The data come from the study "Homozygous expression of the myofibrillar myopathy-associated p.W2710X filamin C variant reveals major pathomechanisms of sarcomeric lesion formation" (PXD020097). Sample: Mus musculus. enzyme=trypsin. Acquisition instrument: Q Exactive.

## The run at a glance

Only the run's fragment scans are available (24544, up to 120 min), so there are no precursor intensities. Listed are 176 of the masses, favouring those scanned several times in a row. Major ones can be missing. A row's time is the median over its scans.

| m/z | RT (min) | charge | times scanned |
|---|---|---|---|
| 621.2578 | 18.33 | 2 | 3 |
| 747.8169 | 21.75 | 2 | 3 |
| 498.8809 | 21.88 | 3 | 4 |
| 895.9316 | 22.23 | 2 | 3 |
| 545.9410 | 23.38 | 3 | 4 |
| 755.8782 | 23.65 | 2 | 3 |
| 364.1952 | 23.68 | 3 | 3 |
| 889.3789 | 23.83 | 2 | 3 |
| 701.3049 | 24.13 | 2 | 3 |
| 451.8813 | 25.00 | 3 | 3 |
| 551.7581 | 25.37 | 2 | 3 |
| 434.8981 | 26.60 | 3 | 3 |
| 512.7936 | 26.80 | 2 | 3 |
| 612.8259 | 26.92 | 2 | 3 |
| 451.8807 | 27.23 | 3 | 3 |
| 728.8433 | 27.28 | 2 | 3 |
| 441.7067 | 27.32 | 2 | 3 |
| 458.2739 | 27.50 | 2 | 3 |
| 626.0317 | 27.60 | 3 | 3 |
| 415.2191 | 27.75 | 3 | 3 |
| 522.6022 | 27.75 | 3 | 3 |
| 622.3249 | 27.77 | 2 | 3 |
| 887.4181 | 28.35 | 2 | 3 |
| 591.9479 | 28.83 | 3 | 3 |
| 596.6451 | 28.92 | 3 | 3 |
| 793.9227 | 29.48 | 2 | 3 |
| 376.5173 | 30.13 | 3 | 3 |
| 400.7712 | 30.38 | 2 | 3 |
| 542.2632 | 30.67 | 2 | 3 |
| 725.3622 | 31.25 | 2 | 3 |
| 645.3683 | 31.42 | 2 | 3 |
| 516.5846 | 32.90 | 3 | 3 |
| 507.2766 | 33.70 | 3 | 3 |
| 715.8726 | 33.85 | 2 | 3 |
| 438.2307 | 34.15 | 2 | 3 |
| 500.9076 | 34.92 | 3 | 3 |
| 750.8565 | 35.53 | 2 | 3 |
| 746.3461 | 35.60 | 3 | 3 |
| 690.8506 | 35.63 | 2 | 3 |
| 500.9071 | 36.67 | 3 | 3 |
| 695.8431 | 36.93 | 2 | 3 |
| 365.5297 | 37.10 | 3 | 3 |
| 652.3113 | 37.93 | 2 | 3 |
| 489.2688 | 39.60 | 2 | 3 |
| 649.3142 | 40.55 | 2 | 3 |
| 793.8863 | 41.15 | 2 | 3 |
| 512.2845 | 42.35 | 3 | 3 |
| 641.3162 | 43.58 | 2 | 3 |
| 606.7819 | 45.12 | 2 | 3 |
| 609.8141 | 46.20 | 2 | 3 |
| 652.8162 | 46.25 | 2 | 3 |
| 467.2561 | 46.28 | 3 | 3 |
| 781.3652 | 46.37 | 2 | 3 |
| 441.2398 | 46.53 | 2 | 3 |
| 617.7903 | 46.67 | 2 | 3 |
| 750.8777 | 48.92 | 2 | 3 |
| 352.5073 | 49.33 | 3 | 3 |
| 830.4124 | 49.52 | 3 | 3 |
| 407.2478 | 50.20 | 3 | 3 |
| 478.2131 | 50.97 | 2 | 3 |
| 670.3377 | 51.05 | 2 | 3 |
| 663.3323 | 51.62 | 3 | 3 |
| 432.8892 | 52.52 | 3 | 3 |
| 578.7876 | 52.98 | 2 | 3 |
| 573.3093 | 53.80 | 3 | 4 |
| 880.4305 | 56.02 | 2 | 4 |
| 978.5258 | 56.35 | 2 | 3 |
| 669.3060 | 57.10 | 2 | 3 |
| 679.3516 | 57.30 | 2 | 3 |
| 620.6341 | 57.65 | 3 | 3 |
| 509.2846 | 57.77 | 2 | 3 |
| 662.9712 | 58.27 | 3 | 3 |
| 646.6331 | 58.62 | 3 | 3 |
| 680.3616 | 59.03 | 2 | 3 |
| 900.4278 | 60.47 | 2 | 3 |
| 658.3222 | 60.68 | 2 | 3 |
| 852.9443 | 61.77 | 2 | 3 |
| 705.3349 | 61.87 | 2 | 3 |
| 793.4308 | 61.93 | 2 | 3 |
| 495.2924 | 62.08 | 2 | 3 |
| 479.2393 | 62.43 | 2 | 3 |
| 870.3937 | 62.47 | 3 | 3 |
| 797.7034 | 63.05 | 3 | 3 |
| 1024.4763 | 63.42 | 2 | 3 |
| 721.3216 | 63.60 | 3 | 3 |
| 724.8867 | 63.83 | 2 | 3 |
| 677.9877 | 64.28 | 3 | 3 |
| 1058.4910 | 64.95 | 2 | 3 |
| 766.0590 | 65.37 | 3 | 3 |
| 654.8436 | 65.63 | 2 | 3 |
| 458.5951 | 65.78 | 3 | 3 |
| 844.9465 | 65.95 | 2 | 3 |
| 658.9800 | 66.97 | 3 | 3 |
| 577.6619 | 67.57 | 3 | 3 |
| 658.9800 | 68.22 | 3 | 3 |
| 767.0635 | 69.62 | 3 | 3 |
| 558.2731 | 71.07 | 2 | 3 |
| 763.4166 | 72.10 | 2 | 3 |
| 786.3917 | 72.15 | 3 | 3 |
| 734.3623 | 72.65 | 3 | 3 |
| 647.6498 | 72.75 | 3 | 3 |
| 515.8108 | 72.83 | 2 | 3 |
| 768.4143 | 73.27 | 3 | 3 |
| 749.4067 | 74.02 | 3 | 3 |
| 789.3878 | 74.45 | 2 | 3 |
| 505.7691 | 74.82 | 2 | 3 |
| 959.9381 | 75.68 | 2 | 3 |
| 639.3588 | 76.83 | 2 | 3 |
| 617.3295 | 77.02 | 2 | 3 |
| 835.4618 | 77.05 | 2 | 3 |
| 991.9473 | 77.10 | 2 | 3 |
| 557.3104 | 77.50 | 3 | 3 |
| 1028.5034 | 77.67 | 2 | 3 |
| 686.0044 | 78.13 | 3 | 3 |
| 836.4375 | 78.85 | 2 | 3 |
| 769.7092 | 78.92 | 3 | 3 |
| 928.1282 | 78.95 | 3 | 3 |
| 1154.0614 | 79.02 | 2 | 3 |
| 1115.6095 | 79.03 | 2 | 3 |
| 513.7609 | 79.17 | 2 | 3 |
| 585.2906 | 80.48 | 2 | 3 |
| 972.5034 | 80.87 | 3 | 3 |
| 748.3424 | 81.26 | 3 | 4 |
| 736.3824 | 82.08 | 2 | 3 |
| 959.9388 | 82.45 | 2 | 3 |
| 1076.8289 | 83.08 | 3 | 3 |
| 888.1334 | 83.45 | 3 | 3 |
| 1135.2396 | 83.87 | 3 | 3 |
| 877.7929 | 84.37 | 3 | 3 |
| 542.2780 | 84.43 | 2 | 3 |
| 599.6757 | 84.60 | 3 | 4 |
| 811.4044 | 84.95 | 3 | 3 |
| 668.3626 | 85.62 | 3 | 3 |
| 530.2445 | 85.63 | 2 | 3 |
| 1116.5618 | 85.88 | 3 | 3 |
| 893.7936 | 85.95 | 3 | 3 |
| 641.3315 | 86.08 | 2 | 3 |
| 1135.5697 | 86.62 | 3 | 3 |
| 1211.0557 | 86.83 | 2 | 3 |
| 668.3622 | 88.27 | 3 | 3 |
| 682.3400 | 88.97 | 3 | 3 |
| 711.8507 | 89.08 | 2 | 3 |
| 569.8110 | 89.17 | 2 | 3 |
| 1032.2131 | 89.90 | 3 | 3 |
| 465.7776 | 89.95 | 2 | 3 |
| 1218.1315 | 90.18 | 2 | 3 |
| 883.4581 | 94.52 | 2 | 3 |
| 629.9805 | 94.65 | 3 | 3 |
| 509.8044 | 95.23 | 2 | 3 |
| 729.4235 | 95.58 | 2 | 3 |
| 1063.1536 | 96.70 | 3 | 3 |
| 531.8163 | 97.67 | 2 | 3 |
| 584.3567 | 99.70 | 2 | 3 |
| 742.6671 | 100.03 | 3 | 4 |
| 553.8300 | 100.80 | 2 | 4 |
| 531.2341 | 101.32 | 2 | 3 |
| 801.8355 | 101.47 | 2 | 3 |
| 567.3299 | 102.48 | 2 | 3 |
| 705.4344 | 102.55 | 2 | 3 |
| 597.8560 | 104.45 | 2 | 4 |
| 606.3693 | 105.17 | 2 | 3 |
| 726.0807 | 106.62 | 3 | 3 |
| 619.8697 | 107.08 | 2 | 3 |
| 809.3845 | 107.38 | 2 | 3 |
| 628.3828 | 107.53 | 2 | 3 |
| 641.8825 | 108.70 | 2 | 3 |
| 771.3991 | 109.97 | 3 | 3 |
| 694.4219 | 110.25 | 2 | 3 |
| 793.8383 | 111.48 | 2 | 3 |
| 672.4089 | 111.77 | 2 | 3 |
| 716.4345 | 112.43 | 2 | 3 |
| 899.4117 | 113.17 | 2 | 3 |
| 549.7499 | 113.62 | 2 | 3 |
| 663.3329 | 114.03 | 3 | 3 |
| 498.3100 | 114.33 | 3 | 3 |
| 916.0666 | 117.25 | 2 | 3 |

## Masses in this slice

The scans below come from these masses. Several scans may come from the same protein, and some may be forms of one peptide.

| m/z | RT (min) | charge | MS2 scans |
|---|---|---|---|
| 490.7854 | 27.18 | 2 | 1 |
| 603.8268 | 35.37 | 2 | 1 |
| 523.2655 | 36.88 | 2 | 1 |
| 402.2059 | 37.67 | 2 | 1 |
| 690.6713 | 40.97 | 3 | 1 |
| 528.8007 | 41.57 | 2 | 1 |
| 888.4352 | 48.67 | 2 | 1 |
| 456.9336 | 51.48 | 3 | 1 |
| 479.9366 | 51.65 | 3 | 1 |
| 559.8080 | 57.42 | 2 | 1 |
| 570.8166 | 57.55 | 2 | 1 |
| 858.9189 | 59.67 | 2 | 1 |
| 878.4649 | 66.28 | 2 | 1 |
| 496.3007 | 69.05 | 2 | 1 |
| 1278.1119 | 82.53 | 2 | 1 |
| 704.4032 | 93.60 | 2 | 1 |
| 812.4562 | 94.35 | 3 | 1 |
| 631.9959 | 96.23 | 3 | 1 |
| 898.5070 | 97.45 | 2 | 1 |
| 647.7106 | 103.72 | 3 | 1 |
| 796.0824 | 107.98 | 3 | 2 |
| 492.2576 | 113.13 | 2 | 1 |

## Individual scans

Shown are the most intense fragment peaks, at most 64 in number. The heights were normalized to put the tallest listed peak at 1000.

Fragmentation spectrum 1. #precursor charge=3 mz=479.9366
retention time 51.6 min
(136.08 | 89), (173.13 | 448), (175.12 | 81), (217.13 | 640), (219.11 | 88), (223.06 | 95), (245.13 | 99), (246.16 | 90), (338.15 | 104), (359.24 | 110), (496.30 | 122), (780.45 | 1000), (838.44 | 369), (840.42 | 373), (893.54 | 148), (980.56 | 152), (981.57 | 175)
Peak annotations: y1 at 175.12, y2 at 246.16, y3 at 359.24, y4 at 496.30, y7 at 780.45, y8 at 893.54, y9 at 980.56, b2 at 245.13, a2 at 217.13, internal FA at 219.11, y9 iso1 at 981.57
Ranking:
  PFAAASIGQVHLAR, 0.99
Source protein: Atypical kinase COQ8A, mitochondrial (Coq8a, Q60936)

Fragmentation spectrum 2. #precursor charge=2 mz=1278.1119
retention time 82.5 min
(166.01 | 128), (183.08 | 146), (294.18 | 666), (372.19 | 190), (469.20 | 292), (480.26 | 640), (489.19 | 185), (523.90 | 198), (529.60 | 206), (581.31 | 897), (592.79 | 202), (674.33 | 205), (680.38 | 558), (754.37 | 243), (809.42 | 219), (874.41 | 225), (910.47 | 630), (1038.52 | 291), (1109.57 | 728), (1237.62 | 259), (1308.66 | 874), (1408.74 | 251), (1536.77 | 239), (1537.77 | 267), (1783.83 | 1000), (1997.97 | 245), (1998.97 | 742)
Peak annotations: y2 at 294.18, y3 at 480.26, y4 at 581.31, y5 at 680.38, y6 at 809.42, y7 at 910.47, y8 at 1038.52, y9 at 1109.57, y10 at 1237.62, y11 at 1308.66, y13 at 1536.77, y15 at 1783.83, y17 at 1997.97, b2-H2O at 183.08, b6-H2O at 469.20, b9-H2O at 754.37, y13 iso1 at 1537.77
Ranking:
  AEAGASATLSC(cam)EVAQAQTEVTWFK, 0.99
Source protein: Obscurin (Obscn, A2AAJ9)

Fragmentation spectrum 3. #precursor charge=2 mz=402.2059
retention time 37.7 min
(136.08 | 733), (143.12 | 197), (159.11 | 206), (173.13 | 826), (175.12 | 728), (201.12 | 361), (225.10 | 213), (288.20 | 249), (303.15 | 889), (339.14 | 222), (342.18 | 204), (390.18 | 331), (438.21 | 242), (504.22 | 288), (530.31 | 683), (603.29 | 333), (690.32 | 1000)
Peak annotations: y2 at 303.15, y3 at 390.18, y4 at 504.22, y5 at 603.29, y6 at 690.32, b2 at 201.12, a2 at 173.13, internal SH at 225.10, internal NSH at 339.14, internal VNSH at 438.21
Ranking:
  LSVNSHF, 0.99
Source protein: Acyl carrier protein, mitochondrial (Ndufab1, Q9CR21)

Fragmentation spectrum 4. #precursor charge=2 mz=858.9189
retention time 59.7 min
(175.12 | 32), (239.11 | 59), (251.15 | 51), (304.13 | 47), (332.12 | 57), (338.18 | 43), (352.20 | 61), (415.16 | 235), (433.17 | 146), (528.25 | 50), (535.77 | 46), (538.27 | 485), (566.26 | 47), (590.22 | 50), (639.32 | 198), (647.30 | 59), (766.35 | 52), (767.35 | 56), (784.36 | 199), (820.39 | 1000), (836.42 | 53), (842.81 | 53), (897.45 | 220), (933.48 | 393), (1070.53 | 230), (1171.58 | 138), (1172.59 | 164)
Peak annotations: y1 at 175.12, y6 at 784.36, y7 at 897.45, b8 at 820.39, b9 at 933.48, y6-H2O at 766.35, y6-NH3 at 767.35
Ranking:
  DAEAAKSFILDM(ox)YAR, 0.60
Source protein: Guanine nucleotide-binding protein subunit alpha-15 (Gna15, P30678), if the peptide is right

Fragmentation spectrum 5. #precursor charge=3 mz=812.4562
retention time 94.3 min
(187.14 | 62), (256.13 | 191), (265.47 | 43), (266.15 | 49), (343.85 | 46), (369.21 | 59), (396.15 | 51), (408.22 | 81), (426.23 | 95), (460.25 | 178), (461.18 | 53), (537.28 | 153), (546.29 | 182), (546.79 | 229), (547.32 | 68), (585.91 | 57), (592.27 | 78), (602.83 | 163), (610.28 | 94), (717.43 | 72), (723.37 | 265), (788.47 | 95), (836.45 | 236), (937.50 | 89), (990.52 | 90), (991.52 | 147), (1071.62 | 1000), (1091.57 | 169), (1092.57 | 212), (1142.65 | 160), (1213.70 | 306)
Peak annotations: y4 at 547.32, y6 at 717.43, y7 at 788.47, y10 at 1071.62, y11 at 1142.65, y12 at 1213.70, b3 at 396.15, b5 at 610.28, b6 at 723.37, b7 at 836.45, b8 at 937.50, b5-H2O at 592.27, b8-H2O^2 at 460.25, b9-H2O at 990.52, b10-H2O at 1091.57, b10-H2O^2 at 546.29, b11-H2O^2 at 602.83, internal APS at 256.13, internal PSVAA at 426.23, b10-H2O^2 iso1 at 546.79, b10-H2O iso1 at 1092.57
Ranking:
  EHETIILTATIAAPSVAAVTWLK, 0.99
Source protein: Obscurin (Obscn, A2AAJ9)

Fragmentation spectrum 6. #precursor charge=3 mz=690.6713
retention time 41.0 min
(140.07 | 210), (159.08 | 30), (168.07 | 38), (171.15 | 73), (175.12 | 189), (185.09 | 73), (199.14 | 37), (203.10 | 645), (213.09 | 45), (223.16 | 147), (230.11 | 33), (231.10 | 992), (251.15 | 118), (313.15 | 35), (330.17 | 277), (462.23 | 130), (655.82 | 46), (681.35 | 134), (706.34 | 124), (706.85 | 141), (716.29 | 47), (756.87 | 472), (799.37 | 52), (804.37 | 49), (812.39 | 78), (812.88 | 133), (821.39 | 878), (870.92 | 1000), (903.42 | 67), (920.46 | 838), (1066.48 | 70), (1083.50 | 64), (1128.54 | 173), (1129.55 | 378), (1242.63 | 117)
Peak annotations: y1 at 175.12, y8 at 1083.50, y10^2 at 655.82, y11^2 at 706.34, y12^2 at 756.87, y13^2 at 821.39, y14^2 at 870.92, b2 at 231.10, b3 at 330.17, y7-NH3 at 903.42, y8-NH3 at 1066.48, y13-H2O^2 at 812.39, b2-H2O at 213.09, a2 at 203.10, internal VV-CO at 171.15, internal VV at 199.14, internal TQ at 230.11, y11^2 iso1 at 706.85, y13-H2O^2 iso1 at 812.88
Ranking:
  TEVVETTQVYTEEETRR, 0.99
Source protein: Plectin (Plec, Q9QXS1)

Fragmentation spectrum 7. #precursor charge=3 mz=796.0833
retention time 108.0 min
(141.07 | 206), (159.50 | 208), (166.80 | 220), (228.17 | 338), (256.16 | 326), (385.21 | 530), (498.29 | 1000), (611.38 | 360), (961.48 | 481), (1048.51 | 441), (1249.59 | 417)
Peak annotations: y8 at 961.48, y9 at 1048.51, y11 at 1249.59, b2 at 256.16, b3 at 385.21, b4 at 498.29, b5 at 611.38, a2 at 228.17
Ranking:
  (cam)-VVELLADIVQNSSLEDSQIEK, 0.40
Source protein: Cytochrome b-c1 complex subunit 1, mitochondrial (Uqcrc1, Q9CZ13), if the peptide is right

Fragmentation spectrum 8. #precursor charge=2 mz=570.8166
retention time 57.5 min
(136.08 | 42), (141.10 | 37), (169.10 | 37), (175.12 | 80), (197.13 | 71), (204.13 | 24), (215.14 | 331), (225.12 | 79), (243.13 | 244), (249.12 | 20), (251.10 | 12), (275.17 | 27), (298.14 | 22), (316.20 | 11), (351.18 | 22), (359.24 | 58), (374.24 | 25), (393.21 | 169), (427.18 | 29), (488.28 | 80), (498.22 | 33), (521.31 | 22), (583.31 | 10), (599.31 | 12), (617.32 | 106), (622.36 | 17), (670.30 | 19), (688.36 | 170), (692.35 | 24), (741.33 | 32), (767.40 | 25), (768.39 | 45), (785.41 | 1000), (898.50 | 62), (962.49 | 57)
Peak annotations: y1 at 175.12, y3 at 359.24, y4 at 488.28, y5 at 617.32, y6 at 688.36, y7 at 785.41, y7^2 at 393.21, y8 at 898.50, b2 at 243.13, y5-H2O at 599.31, y7-H2O at 767.40, y7-NH3 at 768.39, b2-H2O at 225.12, a2 at 215.14, internal PA-CO at 141.10, internal PA at 169.10, internal PAE at 298.14, internal PAEE at 427.18, internal PAEEA at 498.22
Ranking:
  ELIPAEEALR, 0.99
Source protein: Plectin (Plec, Q9QXS1)
Further peaks fit a co-eluting peptide: NVHFGDAADYTFVAGK [z=3] - y2 at 204.13, y3 at 275.17, b3 at 351.18, y4 at 374.24, y5 at 521.31, y6 at 622.36, b6 at 670.30, b7 at 741.33

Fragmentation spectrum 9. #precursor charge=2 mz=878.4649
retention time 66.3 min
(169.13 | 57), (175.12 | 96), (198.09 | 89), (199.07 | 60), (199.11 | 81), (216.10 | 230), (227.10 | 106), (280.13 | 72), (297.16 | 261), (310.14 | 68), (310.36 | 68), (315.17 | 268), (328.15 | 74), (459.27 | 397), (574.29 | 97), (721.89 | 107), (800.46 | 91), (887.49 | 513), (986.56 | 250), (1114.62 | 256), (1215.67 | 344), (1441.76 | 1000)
Peak annotations: y1 at 175.12, y4 at 459.27, y5 at 574.29, y7 at 800.46, y8 at 887.49, y9 at 986.56, y10 at 1114.62, y11 at 1215.67, y13 at 1441.76, b2 at 216.10, b3 at 315.17, b2-H2O at 198.09, b2-NH3 at 199.07, b3-H2O at 297.16, internal PE-CO at 199.11, internal PE at 227.10, internal PET-H2O at 310.14, internal PET at 328.15
Ranking:
  QSVPETQVSILDNGLR, 0.99
Source protein: Cytochrome b-c1 complex subunit 1, mitochondrial (Uqcrc1, Q9CZ13)

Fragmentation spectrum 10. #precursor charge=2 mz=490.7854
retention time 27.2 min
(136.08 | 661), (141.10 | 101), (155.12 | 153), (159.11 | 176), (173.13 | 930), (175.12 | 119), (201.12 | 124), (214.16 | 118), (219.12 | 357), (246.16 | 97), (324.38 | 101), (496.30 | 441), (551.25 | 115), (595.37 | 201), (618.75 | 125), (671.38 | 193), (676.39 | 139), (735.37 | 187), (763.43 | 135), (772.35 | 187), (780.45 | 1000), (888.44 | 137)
Relative to scan 1, the neutral mass is about 457.23 Da lighter. Recurring here: that scan's y1, y2, y4 and y7.
Peak annotations: y1 at 175.12, y2 at 246.16, y4 at 496.30, y5 at 595.37, y7 at 780.45, b2 at 201.12, y7-NH3 at 763.43, a2 at 173.13
Ranking:
  SIGQVHLAR, 0.99
Source protein: Atypical kinase COQ8A, mitochondrial (Coq8a, Q60936)

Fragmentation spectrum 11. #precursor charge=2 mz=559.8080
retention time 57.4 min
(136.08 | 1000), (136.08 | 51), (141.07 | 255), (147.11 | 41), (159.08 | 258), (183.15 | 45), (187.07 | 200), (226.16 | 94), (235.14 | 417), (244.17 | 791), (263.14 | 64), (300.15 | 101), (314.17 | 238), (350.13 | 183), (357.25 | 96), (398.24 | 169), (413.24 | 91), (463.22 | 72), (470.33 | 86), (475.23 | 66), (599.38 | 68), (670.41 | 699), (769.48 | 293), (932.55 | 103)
Peak annotations: y1 at 147.11, y2 at 244.17, y3 at 357.25, y4 at 470.33, y5 at 599.38, y6 at 670.41, y7 at 769.48, y8 at 932.55, b2 at 187.07, b3 at 350.13, y2-H2O at 226.16, a2 at 159.08, internal YV-CO at 235.14, internal YV at 263.14, internal VAE at 300.15, internal AEI at 314.17, internal VAEI at 413.24, internal EYVA at 463.22, imm(Y) at 136.08
Ranking:
  GEYVAEILPK, 0.99
Source protein: NADH dehydrogenase [ubiquinone] iron-sulfur protein 3, mitochondrial (Ndufs3, Q9DCT2)

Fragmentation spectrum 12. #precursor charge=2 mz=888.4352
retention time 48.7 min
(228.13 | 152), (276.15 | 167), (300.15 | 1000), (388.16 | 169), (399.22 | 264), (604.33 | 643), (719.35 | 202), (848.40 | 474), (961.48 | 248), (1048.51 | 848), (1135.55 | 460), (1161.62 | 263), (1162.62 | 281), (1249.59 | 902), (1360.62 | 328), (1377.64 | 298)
Peak annotations: y2 at 276.15, y5 at 604.33, y6 at 719.35, y7 at 848.40, y8 at 961.48, y9 at 1048.51, y10 at 1135.55, y11 at 1249.59, y12 at 1377.64, b3 at 300.15, b4 at 399.22, y12-NH3 at 1360.62, internal VQ at 228.13
Ranking:
  ADIVQNSSLEDSQIEK, 0.99
Source protein: Cytochrome b-c1 complex subunit 1, mitochondrial (Uqcrc1, Q9CZ13)

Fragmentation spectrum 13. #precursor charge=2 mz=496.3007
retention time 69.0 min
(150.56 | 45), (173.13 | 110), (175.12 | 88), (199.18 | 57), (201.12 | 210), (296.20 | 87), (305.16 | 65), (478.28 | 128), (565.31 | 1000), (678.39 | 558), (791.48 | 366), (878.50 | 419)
Peak annotations: y1 at 175.12, y3 at 478.28, y4 at 565.31, y5 at 678.39, y6 at 791.48, y7 at 878.50, b2 at 201.12, y2-NH3 at 305.16, b3-H2O at 296.20, a2 at 173.13
Ranking:
  LSLLSK(fo)FR, 0.90
Source protein: Trifunctional enzyme subunit beta, mitochondrial (Hadhb, Q99JY0) (or a close relative)

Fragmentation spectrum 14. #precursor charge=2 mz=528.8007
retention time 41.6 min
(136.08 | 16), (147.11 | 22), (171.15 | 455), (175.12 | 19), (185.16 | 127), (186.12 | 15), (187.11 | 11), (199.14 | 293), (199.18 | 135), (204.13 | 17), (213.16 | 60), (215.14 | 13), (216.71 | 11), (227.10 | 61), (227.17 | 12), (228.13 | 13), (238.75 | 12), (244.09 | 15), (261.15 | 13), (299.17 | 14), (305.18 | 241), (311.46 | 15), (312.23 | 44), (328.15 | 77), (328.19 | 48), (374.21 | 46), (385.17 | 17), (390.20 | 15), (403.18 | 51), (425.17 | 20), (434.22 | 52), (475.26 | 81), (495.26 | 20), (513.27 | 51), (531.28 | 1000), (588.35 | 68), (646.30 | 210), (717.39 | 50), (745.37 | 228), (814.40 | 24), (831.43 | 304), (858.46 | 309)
Peak annotations: y1 at 147.11, y2 at 204.13, y3 at 305.18, y4 at 434.22, y5 at 531.28, y6 at 646.30, y7 at 745.37, y8 at 858.46, b2 at 199.14, b3 at 312.23, y2-H2O at 186.12, y2-NH3 at 187.11, y5-H2O at 513.27, a2 at 171.15, internal VI-CO at 185.16, internal VI at 213.16, internal PE at 227.10, internal PET at 328.15, internal IVD at 328.19, internal PETG at 385.17
Ranking:
  VVIVDPETGK, 0.99
Source protein: Plectin (Plec, Q9QXS1)

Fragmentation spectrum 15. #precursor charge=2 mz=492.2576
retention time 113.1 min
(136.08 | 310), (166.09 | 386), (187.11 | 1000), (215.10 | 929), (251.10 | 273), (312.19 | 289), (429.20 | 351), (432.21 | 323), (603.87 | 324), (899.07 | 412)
Peak annotations: y1 at 166.09, b2 at 215.10, b4 at 429.20, a2 at 187.11, imm(Y) at 136.08
Ranking:
  DVVDYIIF, 0.75
Source protein: Trifunctional enzyme subunit beta, mitochondrial (Hadhb, Q99JY0), if the peptide is right

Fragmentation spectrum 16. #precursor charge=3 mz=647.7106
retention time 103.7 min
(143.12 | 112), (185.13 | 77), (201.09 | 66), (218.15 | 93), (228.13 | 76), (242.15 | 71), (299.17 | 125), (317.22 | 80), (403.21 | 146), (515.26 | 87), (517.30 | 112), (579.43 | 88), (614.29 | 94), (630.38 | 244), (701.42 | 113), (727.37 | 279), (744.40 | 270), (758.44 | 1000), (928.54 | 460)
Peak annotations: y2 at 218.15, y3 at 317.22, y5 at 517.30, y6 at 630.38, y7 at 701.42, y8 at 758.44, y10 at 928.54, b2 at 185.13, b3 at 299.17, b8 at 744.40, b8-NH3 at 727.37, internal AE at 201.09, internal GGL at 228.13, internal GLA at 242.15
Ranking:
  LANFGGLAVGLGIGALAEVAK, 0.99
Source protein: Atypical kinase COQ8A, mitochondrial (Coq8a, Q60936)

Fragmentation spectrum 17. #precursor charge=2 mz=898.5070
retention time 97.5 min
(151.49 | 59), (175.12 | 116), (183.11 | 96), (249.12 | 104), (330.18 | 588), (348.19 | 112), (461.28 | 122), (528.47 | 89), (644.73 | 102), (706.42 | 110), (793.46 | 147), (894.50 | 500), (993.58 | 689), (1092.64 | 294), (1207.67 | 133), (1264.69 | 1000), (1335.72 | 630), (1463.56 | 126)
Peak annotations: y1 at 175.12, y6 at 706.42, y7 at 793.46, y8 at 894.50, y9 at 993.58, y10 at 1092.64, y11 at 1207.67, y12 at 1264.69, y13 at 1335.72, b3 at 348.19, b4 at 461.28, b2-H2O at 183.11, b3-H2O at 330.18, internal TF at 249.12
Ranking:
  VTFLAGDVVTSAFLTVR, 0.90
Source protein: Obscurin (Obscn, A2AAJ9)

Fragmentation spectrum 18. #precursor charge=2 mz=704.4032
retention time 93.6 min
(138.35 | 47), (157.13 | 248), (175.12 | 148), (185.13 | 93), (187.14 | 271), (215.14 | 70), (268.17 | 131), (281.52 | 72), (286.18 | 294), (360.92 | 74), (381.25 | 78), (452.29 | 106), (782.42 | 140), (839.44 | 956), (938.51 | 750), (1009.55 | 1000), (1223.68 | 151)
Peak annotations: y1 at 175.12, y6 at 782.42, y7 at 839.44, y8 at 938.51, y9 at 1009.55, y11 at 1223.68, b2 at 185.13, b3 at 286.18, b3-H2O at 268.17, b4-H2O at 381.25, b5-H2O at 452.29, a2 at 157.13, internal LT-CO at 187.14, internal LT at 215.14
Ranking:
  ALTIAVGALFFER, 0.99
Source protein: Cytochrome b-c1 complex subunit 9 (Uqcr10, Q8R1I1)

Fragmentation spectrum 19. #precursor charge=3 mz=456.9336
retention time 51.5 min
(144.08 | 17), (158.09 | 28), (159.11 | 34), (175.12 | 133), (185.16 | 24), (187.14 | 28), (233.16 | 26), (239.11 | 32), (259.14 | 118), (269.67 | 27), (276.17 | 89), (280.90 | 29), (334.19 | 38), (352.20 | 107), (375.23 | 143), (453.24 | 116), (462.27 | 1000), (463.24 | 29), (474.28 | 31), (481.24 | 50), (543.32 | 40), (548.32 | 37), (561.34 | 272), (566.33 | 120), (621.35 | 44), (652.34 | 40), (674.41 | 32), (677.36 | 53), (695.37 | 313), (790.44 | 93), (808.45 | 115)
Peak annotations: y1 at 175.12, y2 at 276.17, y3 at 375.23, y4 at 462.27, y5 at 561.34, y6 at 674.41, b3 at 352.20, b4 at 453.24, b5 at 566.33, b6 at 695.37, b7 at 808.45, y1-NH3 at 158.09, y2-NH3 at 259.14, y5-H2O at 543.32, b3-H2O at 334.19, b5-H2O at 548.32, b6-H2O at 677.36, b7-H2O at 790.44, a2 at 187.14, internal HT at 239.11, internal HTLE at 481.24
Ranking:
  TLHTLEIVSVTR, 0.99
Source protein: Obscurin (Obscn, A2AAJ9)

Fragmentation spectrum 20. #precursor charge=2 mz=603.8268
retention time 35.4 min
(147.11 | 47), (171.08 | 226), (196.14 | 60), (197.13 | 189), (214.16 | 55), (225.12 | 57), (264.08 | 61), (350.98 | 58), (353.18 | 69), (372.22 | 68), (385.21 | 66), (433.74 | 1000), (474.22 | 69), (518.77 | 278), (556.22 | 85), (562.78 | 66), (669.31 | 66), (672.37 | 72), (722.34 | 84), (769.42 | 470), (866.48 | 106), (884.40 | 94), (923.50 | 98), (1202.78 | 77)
Peak annotations: nothing assigned
Ranking: no peptide assigned

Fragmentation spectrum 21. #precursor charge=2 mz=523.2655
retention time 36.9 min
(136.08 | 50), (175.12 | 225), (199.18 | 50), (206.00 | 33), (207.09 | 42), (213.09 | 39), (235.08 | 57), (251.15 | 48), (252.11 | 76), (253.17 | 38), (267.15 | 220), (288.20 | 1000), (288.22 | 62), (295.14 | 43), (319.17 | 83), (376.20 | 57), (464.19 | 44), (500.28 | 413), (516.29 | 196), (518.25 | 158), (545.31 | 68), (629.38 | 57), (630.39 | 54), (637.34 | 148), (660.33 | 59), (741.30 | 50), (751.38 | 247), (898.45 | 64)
Peak annotations: y1 at 175.12, y2 at 288.20, y4 at 500.28, y5 at 637.34, y5^2 at 319.17, y6 at 751.38, y6^2 at 376.20, y7 at 898.45, b2 at 295.14, b6-NH3 at 741.30, a2 at 267.15, internal PD at 213.09, internal NH at 252.11, internal NHPD at 464.19
Ranking:
  FFNHPDLR, 0.99
Source protein: NADH dehydrogenase [ubiquinone] iron-sulfur protein 3, mitochondrial (Ndufs3, Q9DCT2)

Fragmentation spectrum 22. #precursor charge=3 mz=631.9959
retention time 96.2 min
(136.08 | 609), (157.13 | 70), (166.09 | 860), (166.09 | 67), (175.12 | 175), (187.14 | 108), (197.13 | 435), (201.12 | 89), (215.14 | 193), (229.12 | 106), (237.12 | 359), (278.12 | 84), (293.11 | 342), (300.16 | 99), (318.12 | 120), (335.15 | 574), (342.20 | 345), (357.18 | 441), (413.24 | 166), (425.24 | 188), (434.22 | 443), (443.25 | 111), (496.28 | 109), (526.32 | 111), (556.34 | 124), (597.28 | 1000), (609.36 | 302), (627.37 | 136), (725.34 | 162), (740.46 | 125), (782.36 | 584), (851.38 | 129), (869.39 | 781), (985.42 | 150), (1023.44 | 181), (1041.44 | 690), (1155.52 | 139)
Peak annotations: y1 at 175.12, y2 at 335.15, y3 at 434.22, y4 at 597.28, y5 at 725.34, y6 at 782.36, y7 at 869.39, y9 at 1041.44, b2 at 215.14, b5 at 556.34, b7 at 740.46, y2-NH3 at 318.12, y7-H2O at 851.38, y9-H2O at 1023.44, b2-H2O at 197.13, a2 at 187.14, internal LD-CO at 201.12, internal LD at 229.12, internal DLA at 300.16, internal ILD at 342.20, internal ALGD at 357.18, internal LDLA at 413.24, internal TILD at 443.25, imm(Y) at 136.08
Ranking:
  LTILDLALGDSGQYVC(cam)R, 0.98
Source protein: Obscurin (Obscn, A2AAJ9)

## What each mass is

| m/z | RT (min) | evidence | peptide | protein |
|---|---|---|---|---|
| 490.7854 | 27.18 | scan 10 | SIGQVHLAR | Coq8a |
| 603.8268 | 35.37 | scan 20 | unassigned | - |
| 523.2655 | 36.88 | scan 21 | FFNHPDLR | Ndufs3 |
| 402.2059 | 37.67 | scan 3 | LSVNSHF | Ndufab1 |
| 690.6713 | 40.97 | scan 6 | TEVVETTQVYTEEETRR | Plec |
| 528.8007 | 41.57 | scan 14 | VVIVDPETGK | Plec |
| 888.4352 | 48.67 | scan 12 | ADIVQNSSLEDSQIEK | Uqcrc1 |
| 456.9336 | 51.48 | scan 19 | TLHTLEIVSVTR | Obscn |
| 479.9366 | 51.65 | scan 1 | PFAAASIGQVHLAR | Coq8a |
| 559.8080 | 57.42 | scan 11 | GEYVAEILPK | Ndufs3 |
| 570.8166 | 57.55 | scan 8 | ELIPAEEALR | Plec |
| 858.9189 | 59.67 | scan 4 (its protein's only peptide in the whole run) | DAEAAKSFILDM(ox)YAR (uncertain) | Gna15, if the peptide is right (rests on one peptide) |
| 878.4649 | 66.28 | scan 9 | QSVPETQVSILDNGLR | Uqcrc1 |
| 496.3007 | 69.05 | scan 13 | LSLLSK(fo)FR | Hadhb (or a close relative) |
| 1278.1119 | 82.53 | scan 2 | AEAGASATLSC(cam)EVAQAQTEVTWFK | Obscn |
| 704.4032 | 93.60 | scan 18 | ALTIAVGALFFER | Uqcr10 |
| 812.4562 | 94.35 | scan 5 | EHETIILTATIAAPSVAAVTWLK | Obscn |
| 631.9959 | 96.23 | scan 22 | LTILDLALGDSGQYVC(cam)R | Obscn |
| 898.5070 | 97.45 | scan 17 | VTFLAGDVVTSAFLTVR | Obscn |
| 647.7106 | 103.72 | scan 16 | LANFGGLAVGLGIGALAEVAK | Coq8a |
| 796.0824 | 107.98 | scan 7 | (cam)-VVELLADIVQNSSLEDSQIEK (only a guess) | Uqcrc1, if the peptide is right |
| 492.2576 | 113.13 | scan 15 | DVVDYIIF (uncertain) | Hadhb, if the peptide is right |

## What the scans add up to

- Scans 1, 10 and 16: 3 peptides of Atypical kinase COQ8A, mitochondrial (Coq8a, Q60936). These scans cover residues 211-231 and 332-345 of its 645 residues.
- Scans 2, 5, 17, 19 and 22: 5 peptides of Obscurin (Obscn, A2AAJ9). These scans cover residues 66-82, 967-990, 2165-2187, 5358-5374 and 6263-6274 of its 8886 residues.
- Scans 6, 8 and 14: 3 peptides of Plectin (Plec, Q9QXS1). These scans cover residues 3693-3709, 3933-3942 and 4285-4294 of its 4691 residues.
- Scans 9 and 12: 2 peptides of Cytochrome b-c1 complex subunit 1, mitochondrial (Uqcrc1, Q9CZ13). These scans cover residues 43-58 and 148-163 of its 480 residues. Scan 7 may belong here too.
- Scans 11 and 21: 2 peptides of NADH dehydrogenase [ubiquinone] iron-sulfur protein 3, mitochondrial (Ndufs3, Q9DCT2). These scans cover residues 61-70 and 177-184 of its 263 residues.